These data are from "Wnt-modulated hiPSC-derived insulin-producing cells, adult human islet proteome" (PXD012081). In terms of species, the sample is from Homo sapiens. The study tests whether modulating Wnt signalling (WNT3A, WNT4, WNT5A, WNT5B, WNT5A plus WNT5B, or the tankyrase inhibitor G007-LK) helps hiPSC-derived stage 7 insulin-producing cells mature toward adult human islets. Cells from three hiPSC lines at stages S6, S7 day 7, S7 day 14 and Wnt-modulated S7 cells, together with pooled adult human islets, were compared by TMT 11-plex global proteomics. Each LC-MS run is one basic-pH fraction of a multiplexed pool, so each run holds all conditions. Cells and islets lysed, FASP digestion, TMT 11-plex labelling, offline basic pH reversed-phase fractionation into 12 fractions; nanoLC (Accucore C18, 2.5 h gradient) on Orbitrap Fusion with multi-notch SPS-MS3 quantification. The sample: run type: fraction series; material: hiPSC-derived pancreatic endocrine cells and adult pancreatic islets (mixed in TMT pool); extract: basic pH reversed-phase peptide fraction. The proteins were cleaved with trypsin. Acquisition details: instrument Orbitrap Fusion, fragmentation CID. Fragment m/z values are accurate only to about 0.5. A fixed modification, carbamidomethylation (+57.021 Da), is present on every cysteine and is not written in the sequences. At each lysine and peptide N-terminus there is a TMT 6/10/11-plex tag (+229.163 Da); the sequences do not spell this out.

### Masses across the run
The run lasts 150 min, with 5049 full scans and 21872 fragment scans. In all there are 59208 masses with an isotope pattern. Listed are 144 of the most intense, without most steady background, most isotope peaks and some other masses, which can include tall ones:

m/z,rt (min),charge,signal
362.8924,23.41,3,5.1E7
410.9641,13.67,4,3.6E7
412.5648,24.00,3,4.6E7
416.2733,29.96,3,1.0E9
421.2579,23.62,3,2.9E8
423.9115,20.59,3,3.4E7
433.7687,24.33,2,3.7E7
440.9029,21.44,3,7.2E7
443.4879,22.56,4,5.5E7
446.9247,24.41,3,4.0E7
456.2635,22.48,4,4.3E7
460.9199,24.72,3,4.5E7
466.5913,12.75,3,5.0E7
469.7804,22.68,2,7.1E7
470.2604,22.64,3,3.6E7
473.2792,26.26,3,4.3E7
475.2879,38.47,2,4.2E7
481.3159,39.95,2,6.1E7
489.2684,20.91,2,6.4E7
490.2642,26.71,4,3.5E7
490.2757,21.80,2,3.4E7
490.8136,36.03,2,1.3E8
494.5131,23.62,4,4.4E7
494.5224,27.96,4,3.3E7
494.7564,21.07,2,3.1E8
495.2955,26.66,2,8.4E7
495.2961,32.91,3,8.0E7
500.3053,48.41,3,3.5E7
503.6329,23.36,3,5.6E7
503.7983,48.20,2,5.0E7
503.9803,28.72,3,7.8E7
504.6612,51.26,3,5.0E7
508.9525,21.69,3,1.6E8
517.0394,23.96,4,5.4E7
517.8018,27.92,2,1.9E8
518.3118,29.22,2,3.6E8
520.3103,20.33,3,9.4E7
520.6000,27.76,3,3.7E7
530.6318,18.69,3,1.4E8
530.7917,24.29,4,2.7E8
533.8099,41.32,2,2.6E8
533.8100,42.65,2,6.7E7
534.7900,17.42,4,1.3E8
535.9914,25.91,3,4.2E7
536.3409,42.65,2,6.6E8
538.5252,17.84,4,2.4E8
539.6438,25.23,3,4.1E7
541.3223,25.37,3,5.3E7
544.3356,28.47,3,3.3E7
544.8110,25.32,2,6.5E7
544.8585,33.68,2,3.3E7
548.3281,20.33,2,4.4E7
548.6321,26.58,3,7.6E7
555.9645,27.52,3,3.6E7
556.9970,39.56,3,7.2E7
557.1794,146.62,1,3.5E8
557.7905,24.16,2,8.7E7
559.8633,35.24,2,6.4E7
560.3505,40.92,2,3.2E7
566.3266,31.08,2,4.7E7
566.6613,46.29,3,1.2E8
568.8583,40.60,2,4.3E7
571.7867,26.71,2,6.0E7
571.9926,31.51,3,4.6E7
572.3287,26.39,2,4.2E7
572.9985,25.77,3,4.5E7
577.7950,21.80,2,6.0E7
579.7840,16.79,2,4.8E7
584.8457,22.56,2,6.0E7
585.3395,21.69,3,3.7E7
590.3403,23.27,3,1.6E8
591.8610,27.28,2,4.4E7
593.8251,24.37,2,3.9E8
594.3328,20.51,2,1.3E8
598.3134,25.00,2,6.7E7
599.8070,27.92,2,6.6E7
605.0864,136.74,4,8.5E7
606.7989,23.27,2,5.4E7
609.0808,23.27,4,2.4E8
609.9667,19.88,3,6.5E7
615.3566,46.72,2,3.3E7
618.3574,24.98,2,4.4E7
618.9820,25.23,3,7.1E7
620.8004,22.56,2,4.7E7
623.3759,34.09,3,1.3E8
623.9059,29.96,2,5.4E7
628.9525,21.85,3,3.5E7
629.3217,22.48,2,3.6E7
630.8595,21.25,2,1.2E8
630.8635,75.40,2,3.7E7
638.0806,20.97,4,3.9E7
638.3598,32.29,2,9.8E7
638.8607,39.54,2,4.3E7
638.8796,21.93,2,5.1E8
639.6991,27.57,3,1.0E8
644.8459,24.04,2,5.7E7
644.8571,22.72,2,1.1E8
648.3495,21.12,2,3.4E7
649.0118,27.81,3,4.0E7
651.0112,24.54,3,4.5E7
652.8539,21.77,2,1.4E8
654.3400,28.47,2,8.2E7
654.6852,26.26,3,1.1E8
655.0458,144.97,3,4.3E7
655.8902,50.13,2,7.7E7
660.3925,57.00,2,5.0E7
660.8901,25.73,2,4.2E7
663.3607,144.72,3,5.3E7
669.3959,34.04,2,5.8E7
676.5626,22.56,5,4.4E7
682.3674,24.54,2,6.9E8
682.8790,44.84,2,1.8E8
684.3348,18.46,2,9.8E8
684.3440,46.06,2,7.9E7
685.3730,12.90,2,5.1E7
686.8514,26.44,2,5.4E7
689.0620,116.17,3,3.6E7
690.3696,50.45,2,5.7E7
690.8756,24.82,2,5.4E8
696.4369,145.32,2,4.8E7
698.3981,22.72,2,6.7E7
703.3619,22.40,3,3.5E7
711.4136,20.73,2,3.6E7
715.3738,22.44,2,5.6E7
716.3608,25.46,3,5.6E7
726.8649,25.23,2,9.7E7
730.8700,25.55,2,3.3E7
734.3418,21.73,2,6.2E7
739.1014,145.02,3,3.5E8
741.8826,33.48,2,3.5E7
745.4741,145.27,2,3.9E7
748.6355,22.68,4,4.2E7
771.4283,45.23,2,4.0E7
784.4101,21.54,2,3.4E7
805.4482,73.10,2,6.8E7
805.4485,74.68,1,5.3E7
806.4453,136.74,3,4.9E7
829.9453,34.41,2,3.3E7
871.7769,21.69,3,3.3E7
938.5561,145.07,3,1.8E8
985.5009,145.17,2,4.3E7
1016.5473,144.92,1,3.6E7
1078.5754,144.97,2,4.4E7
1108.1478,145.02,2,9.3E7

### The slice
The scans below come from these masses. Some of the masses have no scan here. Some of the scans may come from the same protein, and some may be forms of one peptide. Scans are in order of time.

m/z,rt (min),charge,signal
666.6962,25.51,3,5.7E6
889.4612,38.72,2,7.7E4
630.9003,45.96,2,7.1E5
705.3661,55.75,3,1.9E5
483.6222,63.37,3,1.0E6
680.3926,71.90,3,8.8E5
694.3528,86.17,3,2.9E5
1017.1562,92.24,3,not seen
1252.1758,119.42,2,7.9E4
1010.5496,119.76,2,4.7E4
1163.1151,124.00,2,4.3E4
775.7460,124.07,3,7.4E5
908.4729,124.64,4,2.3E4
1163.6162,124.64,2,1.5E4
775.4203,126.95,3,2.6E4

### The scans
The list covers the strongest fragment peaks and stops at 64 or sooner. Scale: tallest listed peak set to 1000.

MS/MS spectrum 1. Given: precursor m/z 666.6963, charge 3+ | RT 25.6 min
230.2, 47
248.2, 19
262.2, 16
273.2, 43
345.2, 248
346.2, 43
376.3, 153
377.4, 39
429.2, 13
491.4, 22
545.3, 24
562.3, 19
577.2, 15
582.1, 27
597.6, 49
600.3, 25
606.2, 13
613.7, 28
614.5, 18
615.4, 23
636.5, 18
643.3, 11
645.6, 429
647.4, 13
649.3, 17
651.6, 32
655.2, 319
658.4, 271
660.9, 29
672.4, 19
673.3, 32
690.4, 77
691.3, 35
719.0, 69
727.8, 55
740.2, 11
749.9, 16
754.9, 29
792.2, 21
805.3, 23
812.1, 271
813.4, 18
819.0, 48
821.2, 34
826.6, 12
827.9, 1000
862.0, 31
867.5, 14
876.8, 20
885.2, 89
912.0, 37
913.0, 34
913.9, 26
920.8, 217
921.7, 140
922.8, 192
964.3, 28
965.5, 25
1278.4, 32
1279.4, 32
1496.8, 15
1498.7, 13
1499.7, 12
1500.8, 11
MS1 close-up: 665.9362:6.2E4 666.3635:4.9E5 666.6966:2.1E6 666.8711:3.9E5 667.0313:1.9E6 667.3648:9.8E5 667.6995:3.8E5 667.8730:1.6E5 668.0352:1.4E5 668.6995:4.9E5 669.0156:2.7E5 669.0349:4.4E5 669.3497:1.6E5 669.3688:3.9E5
Top candidate: N(deam)AEQYKDQADK (very likely, 95%)
Source protein: Myosin-9 (MYH9, P35579)
Peak labels: 376.3 is y1+ +K; 491.4 is y2+ +D; 690.4 is y4+ +QA; 805.3 is y5+ +D; 582.1 is y6++ +K; 792.2 is y9++ +EQY; 827.9 is y10++ +A; 345.2 is b1+ +N(deam); 597.6 is b6++; 655.2 is b7++ +D; 812.1 is b10++ +QAD; 660.9 is parent-H2O+++; 377.4 is y1+ isotope; 691.3 is y4+ isotope

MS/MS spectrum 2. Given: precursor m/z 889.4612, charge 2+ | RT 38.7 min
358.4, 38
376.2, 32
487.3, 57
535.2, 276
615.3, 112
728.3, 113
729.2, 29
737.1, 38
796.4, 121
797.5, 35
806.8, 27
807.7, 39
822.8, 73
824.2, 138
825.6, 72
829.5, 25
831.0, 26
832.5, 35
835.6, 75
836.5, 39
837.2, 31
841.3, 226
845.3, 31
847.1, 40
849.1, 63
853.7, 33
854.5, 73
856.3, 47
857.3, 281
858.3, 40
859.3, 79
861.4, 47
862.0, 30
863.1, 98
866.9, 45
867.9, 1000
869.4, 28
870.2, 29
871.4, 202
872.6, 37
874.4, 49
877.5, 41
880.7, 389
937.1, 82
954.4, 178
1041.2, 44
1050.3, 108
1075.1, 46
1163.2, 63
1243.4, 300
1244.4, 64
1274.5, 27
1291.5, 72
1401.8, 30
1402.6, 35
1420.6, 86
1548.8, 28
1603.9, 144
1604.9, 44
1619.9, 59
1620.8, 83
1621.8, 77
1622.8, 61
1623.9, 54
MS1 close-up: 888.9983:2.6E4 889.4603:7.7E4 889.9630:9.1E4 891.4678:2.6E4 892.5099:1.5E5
Top candidate: QEQLLLSSDSASDR (near certain, 99%)
Source protein: Rho guanine nucleotide exchange factor 16 (ARHGEF16, Q5VV41)
Peak labels: 535.2 is y5+; 737.1 is y7+ +SD; 824.2 is y8+ +S; 937.1 is y9+ +L; 1050.3 is y10+ +L; 1291.5 is y12+ +QL; 1420.6 is y13+ +E; 487.3 is b2+ +QE; 615.3 is b3+ +Q; 728.3 is b4+ +L; 841.3 is b5+ +L; 954.4 is b6+ +L; 1243.4 is b9+ +SSD; 1603.9 is b13+; 1274.5 is y12-NH3+; 1402.6 is y13-H2O+; 880.7 is parent-H2O++; 729.2 is b4+ isotope; 1244.4 is b9+ isotope; 1604.9 is b13+ isotope

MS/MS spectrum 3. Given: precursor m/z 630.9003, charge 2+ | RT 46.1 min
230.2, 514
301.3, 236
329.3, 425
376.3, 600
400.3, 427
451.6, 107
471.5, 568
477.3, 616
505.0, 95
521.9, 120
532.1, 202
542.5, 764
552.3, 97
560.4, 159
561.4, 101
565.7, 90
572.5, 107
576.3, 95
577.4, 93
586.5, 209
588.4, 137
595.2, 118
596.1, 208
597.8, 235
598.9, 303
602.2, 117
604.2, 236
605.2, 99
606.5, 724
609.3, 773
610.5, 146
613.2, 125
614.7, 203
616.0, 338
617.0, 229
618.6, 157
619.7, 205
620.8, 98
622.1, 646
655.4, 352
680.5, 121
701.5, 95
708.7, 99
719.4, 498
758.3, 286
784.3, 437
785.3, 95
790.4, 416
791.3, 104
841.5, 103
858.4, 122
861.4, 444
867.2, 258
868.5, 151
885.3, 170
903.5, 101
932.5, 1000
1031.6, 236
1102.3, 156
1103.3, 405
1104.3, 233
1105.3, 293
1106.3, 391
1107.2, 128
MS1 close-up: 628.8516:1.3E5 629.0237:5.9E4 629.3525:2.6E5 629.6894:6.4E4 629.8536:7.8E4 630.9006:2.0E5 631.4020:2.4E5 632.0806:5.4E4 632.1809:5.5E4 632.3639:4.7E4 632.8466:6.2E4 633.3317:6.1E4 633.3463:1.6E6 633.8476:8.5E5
Top candidate: VAAALETK (near certain, 99%)
Source protein: APC membrane recruitment protein 2 (AMER2, Q8N7J2)
Peak labels: 376.3 is y1+ +K; 477.3 is y2+ +T; 606.5 is y3+ +E; 719.4 is y4+ +L; 790.4 is y5+ +A; 861.4 is y6+ +A; 932.5 is y7+ +A; 329.3 is b1+ +V; 400.3 is b2+ +A; 471.5 is b3+ +A; 542.5 is b4+ +A; 655.4 is b5+ +L; 784.3 is b6+ +E; 885.3 is b7+ +T; 588.4 is y3-H2O+; 301.3 is a1+; 622.1 is parent-H2O++; 785.3 is b6+ isotope; 791.3 is y5+ isotope

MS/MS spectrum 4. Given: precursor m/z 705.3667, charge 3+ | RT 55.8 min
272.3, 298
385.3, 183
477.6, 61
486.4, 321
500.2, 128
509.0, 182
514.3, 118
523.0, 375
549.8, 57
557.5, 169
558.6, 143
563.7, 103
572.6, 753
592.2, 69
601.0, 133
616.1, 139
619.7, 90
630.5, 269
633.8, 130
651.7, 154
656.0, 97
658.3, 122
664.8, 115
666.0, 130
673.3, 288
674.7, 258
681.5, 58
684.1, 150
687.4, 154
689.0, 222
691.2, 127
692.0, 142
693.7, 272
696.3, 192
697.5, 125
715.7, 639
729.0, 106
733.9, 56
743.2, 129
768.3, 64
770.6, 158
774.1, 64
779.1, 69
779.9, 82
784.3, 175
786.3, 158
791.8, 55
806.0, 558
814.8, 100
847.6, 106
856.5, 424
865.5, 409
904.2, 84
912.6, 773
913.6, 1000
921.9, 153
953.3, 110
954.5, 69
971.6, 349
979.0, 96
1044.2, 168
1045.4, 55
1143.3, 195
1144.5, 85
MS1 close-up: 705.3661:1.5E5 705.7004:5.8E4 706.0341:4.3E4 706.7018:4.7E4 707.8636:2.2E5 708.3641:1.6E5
Top candidate: N(deam)GNGGPGPYVGQAGTATLPR (likely, 70%); else NGN(deam)GGPGPYVGQAGTATLPR (long shot, 30%)
Localization is not certain.
Source protein: Catenin delta-1 (CTNND1, O60716)
Peak labels, taking the likeliest candidate: 272.3 is y2+ +PR; 385.3 is y3+ +L; 557.5 is y5+ +AT; 658.3 is y6+ +T; 715.7 is y7+ +G; 786.3 is y8+ +A; 971.6 is y10+ +GQ; 666.0 is y13++ +PYV; 743.2 is y15++ +PG; 630.5 is b5+; 784.3 is b7+ +PG; 523.0 is b9++ +PY; 572.6 is b10++ +V; 601.0 is b11++ +G; 664.8 is b12++ +Q; 729.0 is b14++ +AG; 779.9 is b15++ +T; 865.5 is b17++ +AT; 921.9 is b18++ +L; 733.9 is y15-H2O++; 656.0 is b12-H2O++; 770.6 is b15-H2O++; 806.0 is b16-H2O++; 486.4 is y4+ or y10++; 856.5 is b17-H2O++ or y18++

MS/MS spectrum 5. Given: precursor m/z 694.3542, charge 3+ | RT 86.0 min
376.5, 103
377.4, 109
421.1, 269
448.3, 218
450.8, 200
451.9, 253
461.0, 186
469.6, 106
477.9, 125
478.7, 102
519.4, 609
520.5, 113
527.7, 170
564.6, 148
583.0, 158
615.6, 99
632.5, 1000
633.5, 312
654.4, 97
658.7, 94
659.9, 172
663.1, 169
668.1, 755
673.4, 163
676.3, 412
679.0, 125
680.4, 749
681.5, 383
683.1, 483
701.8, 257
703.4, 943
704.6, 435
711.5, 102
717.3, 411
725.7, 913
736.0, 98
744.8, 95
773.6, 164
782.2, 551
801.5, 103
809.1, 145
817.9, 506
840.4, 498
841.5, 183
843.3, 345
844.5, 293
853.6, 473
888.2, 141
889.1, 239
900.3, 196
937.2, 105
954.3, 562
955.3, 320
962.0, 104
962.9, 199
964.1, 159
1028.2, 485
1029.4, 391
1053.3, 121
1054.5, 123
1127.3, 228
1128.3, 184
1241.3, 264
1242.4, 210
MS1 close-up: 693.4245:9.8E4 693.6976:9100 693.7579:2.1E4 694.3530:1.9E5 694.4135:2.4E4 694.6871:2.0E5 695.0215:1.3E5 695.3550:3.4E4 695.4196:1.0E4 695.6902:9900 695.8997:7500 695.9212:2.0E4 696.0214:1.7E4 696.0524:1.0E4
Top candidate: SSFEYGQVNHALAAAMR (near certain, 99%)
Source protein: Gamma-tubulin complex component 2 (TUBGCP2, Q9BSJ2)
Peak labels: 448.3 is y4+; 519.4 is y5+ +A; 632.5 is y6+ +L; 703.4 is y7+ +A; 840.4 is y8+ +H; 421.1 is y8++; 477.9 is y9++ +N; 527.7 is y10++ +V; 701.8 is y13++ +YGQ; 680.4 is b4+; 843.3 is b5+ +Y; 900.3 is b6+ +G; 564.6 is b8++ +QV; 1241.3 is b9+ +N; 725.7 is b11++ +HA; 782.2 is b12++ +L; 817.9 is b13++ +A; 954.3 is b16++ or y9+; 520.5 is y5+ isotope; 633.5 is y6+ isotope; 681.5 is b4+ isotope; 841.5 is y8+ isotope; 1242.4 is b9+ isotope

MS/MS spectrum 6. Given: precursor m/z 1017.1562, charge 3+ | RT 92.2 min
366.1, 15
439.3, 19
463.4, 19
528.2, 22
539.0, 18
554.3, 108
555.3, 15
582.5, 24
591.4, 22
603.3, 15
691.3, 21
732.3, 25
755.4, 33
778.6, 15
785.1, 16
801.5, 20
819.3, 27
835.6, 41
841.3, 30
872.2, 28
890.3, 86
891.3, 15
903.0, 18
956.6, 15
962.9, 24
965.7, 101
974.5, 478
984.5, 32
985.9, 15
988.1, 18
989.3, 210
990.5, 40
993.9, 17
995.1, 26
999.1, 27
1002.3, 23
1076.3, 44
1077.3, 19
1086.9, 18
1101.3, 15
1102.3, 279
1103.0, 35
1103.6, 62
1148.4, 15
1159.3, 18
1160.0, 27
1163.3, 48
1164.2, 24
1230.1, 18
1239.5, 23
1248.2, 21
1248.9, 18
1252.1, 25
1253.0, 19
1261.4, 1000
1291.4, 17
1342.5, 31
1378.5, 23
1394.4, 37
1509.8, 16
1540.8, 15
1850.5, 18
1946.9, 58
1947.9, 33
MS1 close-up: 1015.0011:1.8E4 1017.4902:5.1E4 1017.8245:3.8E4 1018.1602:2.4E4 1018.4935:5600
Top candidate: EMLESAVLPPEDMSQSGPSGSHPQGPR (near certain, 99%)
Source protein: Ribosomal RNA processing protein 1 homolog B (RRP1B, Q14684)
Peak labels: 554.3 is y5+; 691.3 is y6+ +H; 835.6 is y8+ +GS; 1076.3 is y11+ +GPS; 582.5 is y12++ +S; 1378.5 is y14+ +SQ; 755.4 is y15++ +M; 974.5 is y19++; 1160.0 is y23++; 732.3 is b4+; 819.3 is b5+ +S; 890.3 is b6+ +A; 989.3 is b7+ +V; 1102.3 is b8+ +L; 1002.3 is y10-NH3+; 872.2 is b6-H2O+; 1239.5 is b22-H2O++; 965.7 is y19-H2O++ or y19-NH3++; 555.3 is y5+ isotope; 891.3 is b6+ isotope; 990.5 is b7+ isotope; 1077.3 is y11+ isotope

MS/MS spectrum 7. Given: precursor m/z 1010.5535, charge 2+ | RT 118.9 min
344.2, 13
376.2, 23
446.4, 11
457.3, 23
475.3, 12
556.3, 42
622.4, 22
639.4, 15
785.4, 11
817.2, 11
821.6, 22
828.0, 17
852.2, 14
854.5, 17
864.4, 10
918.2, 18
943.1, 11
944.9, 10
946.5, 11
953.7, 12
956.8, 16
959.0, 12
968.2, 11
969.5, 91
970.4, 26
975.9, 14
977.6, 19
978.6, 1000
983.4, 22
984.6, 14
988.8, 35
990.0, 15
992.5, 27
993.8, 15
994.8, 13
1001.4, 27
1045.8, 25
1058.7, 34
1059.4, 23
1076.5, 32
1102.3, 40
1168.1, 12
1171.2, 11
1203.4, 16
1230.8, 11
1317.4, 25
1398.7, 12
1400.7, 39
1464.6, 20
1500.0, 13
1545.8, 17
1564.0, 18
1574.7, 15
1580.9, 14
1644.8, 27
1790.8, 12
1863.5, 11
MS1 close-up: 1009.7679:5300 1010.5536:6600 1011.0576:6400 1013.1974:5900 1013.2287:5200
Top candidate: NLVM(ox)NTGPYYFVK (very likely, 90%)
Source protein: Ribonuclease P protein subunit p40 (RPP40, O75818)
Peak labels: 376.2 is y1+ +K; 622.4 is y3+ +FV; 1045.8 is y6+ +PYY; 1464.6 is y10+; 556.3 is b3+ +NLV; 1644.8 is b12+; 1001.4 is parent-H2O++

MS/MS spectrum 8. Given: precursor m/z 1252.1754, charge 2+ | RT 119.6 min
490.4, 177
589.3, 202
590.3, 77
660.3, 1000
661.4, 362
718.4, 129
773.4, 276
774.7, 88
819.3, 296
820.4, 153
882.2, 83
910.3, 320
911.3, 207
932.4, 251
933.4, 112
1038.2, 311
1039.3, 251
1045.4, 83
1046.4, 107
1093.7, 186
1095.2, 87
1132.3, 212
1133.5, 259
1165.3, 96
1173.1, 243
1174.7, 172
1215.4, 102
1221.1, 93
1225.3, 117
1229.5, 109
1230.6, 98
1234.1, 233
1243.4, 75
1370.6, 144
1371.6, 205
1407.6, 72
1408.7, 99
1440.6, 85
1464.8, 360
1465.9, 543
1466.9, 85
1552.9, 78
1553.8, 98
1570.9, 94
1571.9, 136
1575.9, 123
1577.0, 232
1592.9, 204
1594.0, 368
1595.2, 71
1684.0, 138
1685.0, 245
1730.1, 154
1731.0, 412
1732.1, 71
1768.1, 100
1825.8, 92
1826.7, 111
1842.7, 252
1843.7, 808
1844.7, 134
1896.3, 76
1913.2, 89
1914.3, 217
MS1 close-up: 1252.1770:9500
Top candidate: SGGGGDIHQGFQSLLTEVNK picked at isotope +1 (near certain, 99%)
Source protein: Serpin B6 (SERPINB6, P35237)
Peak labels: 490.4 is y2+ +NK; 589.3 is y3+ +V; 718.4 is y4+ +E; 819.3 is y5+ +T; 932.4 is y6+ +L; 1045.4 is y7+ +L; 1132.3 is y8+ +S; 1407.6 is y10+ +FQ; 1464.8 is y11+ +G; 1592.9 is y12+ +Q; 1730.1 is y13+ +H; 1842.7 is y14+ +I; 1093.7 is y19++; 660.3 is b6+; 773.4 is b7+ +I; 910.3 is b8+ +H; 1038.2 is b9+ +Q; 1370.6 is b12+ +GFQ; 1570.9 is b14+ +SL; 1684.0 is b15+ +L; 1575.9 is y12-NH3+; 1440.6 is b13-NH3+; 1552.9 is b14-H2O+; 1553.8 is b14-NH3+; 590.3 is y3+ isotope; 661.4 is b6+ isotope; 820.4 is y5+ isotope; 911.3 is b8+ isotope; 933.4 is y6+ isotope; 1039.3 is b9+ isotope

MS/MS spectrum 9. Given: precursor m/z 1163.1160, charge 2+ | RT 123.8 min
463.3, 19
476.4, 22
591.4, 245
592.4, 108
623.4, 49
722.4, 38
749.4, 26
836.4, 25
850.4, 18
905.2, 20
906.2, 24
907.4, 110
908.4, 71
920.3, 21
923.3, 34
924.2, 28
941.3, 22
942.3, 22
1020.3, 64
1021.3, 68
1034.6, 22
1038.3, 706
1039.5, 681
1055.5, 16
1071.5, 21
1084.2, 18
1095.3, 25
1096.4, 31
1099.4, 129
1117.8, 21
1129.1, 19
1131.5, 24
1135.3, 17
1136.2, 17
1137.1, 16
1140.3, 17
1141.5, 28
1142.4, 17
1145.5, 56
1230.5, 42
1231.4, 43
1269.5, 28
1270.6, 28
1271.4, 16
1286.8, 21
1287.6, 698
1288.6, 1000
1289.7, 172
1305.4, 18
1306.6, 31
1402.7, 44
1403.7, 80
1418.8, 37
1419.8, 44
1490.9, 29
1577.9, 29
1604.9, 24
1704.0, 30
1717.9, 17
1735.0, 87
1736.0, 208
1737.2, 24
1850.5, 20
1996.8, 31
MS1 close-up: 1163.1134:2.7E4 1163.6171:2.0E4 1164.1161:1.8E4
Top candidate: VFDGTSSN(deam)GPLLGQVCSK (near certain, 99%)
Source protein: CUB and zona pellucida-like domain-containing protein 1 (CUZD1, Q86UP6)
Peak labels: 463.3 is y2+ +SK; 623.4 is y3+ +C; 722.4 is y4+ +V; 850.4 is y5+ +Q; 907.4 is y6+ +G; 1230.5 is y9+ +PLL; 1287.6 is y10+ +G; 1402.7 is y11+ +N(deam); 1735.0 is y15+; 1996.8 is y17+ +FD; 476.4 is b2+ +VF; 591.4 is b3+ +D; 749.4 is b5+ +GT; 836.4 is b6+ +S; 923.3 is b7+ +S; 1038.3 is b8+ +N(deam); 1095.3 is b9+ +G; 1305.4 is b11+ +PL; 1418.8 is b12+ +L; 1269.5 is y10-H2O+; 1021.3 is b8-NH3+; 1288.6 is b11-NH3+; 592.4 is b3+ isotope; 908.4 is y6+ isotope; 1289.7 is b11-NH3+ isotope

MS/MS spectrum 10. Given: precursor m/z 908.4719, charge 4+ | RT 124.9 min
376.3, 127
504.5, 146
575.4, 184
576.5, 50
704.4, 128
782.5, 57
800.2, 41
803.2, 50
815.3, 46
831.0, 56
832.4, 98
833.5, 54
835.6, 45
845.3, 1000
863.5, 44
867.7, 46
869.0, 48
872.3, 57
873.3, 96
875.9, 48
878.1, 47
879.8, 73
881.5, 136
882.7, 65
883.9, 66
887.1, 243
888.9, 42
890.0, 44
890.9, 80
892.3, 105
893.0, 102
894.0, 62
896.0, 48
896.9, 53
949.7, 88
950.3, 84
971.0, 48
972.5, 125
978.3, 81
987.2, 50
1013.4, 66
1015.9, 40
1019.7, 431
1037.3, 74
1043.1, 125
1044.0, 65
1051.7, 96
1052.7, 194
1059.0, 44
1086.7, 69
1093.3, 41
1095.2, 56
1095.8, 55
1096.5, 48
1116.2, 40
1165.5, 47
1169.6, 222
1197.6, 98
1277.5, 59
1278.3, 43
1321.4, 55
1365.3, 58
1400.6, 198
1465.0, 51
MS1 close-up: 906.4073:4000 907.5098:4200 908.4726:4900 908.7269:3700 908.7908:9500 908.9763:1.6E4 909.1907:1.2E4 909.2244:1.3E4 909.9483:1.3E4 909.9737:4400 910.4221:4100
Top candidate: SQSN(deam)GVLATENKPLGFSFGCSSAQEAQK (very likely, 90%); else SQ(deam)SNGVLATENKPLGFSFGCSSAQEAQK (long shot, 5%)
Localization is not certain.
Source protein: Lysine-specific demethylase 3B (KDM3B, Q7LBC6)
Peak labels, taking the likeliest candidate: 376.3 is y1+ +K; 504.5 is y2+ +Q; 575.4 is y3+ +A; 832.4 is y5+ +QE; 845.3 is b12++; 950.3 is b14++ +PL; 978.3 is b15++ +G; 1095.8 is b17++ +FS; 1169.6 is b18++ +F; 1197.6 is b19++ +G; 1321.4 is b21++ +CS; 1400.6 is b23++ +SA; 1019.7 is b25+++ +QE; 1043.1 is b16-H2O++; 704.4 is y4+ or b5+; 972.5 is y16++ or y7-H2O+; 576.5 is y3+ isotope; 833.5 is y5+ isotope

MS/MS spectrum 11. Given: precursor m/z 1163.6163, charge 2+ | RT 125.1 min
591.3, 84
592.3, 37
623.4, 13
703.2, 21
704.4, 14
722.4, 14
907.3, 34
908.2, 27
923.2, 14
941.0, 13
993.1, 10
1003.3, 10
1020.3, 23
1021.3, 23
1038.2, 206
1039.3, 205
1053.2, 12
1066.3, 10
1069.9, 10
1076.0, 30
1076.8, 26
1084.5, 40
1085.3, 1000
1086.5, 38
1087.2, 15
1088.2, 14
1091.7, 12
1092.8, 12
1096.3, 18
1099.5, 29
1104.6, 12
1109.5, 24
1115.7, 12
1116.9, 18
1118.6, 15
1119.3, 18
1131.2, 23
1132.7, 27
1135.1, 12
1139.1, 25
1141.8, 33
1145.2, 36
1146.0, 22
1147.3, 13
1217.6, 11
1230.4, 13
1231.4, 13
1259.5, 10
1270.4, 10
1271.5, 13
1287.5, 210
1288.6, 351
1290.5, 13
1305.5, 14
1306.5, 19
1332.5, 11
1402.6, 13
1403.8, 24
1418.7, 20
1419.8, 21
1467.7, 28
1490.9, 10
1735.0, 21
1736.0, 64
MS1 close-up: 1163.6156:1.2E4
Top candidate: VFDGTSSN(deam)GPLLGQVCSK picked at isotope +1 (toss-up, 45%); else another sequence or form (toss-up, 55%)
Source protein: CUB and zona pellucida-like domain-containing protein 1 (CUZD1, Q86UP6), if the peptide is right
Peak labels: 907.3 is y6+; 1287.5 is y10+; 591.3 is b3+ +VFD; 1038.2 is b8+; 1418.7 is b12+; 1021.3 is b8-NH3+; 1288.6 is b11-NH3+; 592.3 is b3+ isotope; 1419.8 is b12+ isotope

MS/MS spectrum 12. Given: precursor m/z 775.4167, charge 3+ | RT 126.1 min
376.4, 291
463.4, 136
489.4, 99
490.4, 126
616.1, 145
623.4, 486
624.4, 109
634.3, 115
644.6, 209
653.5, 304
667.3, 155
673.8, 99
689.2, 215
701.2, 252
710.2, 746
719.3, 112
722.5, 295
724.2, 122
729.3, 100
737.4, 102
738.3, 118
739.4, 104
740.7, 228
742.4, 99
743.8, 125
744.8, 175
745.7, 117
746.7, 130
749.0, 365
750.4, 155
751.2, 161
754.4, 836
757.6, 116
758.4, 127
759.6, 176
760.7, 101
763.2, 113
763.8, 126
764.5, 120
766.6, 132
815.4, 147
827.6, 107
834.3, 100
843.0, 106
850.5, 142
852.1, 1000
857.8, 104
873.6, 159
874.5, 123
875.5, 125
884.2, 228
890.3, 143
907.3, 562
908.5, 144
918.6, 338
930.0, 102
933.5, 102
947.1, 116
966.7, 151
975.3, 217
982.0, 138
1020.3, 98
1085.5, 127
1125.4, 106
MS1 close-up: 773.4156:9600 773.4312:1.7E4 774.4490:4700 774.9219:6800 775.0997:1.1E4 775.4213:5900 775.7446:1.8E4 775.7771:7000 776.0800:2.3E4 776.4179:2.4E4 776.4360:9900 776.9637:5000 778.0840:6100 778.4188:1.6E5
Against scan 9, the neutral mass is about 0.99 Da lighter. Recurring here: scan 9's y2+, y3+, y4+, y5+ and y6+.
Top candidate: VFDGTSSNGPLLGQVCSK (near certain, 99%)
Source protein: CUB and zona pellucida-like domain-containing protein 1 (CUZD1, Q86UP6)
Peak labels: 376.4 is y1+ +K; 463.4 is y2+ +S; 623.4 is y3+ +C; 722.5 is y4+ +V; 850.5 is y5+ +Q; 907.3 is y6+ +G; 616.1 is y9++ +PLL; 644.6 is y10++ +G; 975.3 is b17++; 624.4 is y3+ isotope; 908.5 is y6+ isotope

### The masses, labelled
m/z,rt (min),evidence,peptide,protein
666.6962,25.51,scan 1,N(deam)AEQYKDQADK,MYH9
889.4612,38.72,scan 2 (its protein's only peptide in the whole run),QEQLLLSSDSASDR,ARHGEF16 (rests on one peptide)
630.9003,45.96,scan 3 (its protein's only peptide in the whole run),VAAALETK,AMER2 (rests on one peptide)
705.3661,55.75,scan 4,N(deam)GNGGPGPYVGQAGTATLPR (site uncertain),CTNND1
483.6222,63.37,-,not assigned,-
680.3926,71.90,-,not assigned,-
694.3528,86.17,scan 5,SSFEYGQVNHALAAAMR,TUBGCP2
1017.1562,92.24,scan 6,EMLESAVLPPEDMSQSGPSGSHPQGPR,RRP1B
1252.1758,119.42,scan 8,SGGGGDIHQGFQSLLTEVNK picked at isotope +1,SERPINB6
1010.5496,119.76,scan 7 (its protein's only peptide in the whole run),NLVM(ox)NTGPYYFVK,RPP40 (rests on one peptide)
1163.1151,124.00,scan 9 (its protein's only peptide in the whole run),VFDGTSSN(deam)GPLLGQVCSK,CUZD1 (rests on one peptide)
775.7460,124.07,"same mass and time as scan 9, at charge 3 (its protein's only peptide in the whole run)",VFDGTSSN(deam)GPLLGQVCSK,CUZD1 (rests on one peptide)
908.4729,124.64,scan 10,SQSN(deam)GVLATENKPLGFSFGCSSAQEAQK (site uncertain),KDM3B
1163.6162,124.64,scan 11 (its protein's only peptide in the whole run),VFDGTSSN(deam)GPLLGQVCSK picked at isotope +1 (only a guess),"CUZD1, if the peptide is right (rests on one peptide)"
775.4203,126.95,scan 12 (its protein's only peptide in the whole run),VFDGTSSNGPLLGQVCSK,CUZD1 (rests on one peptide)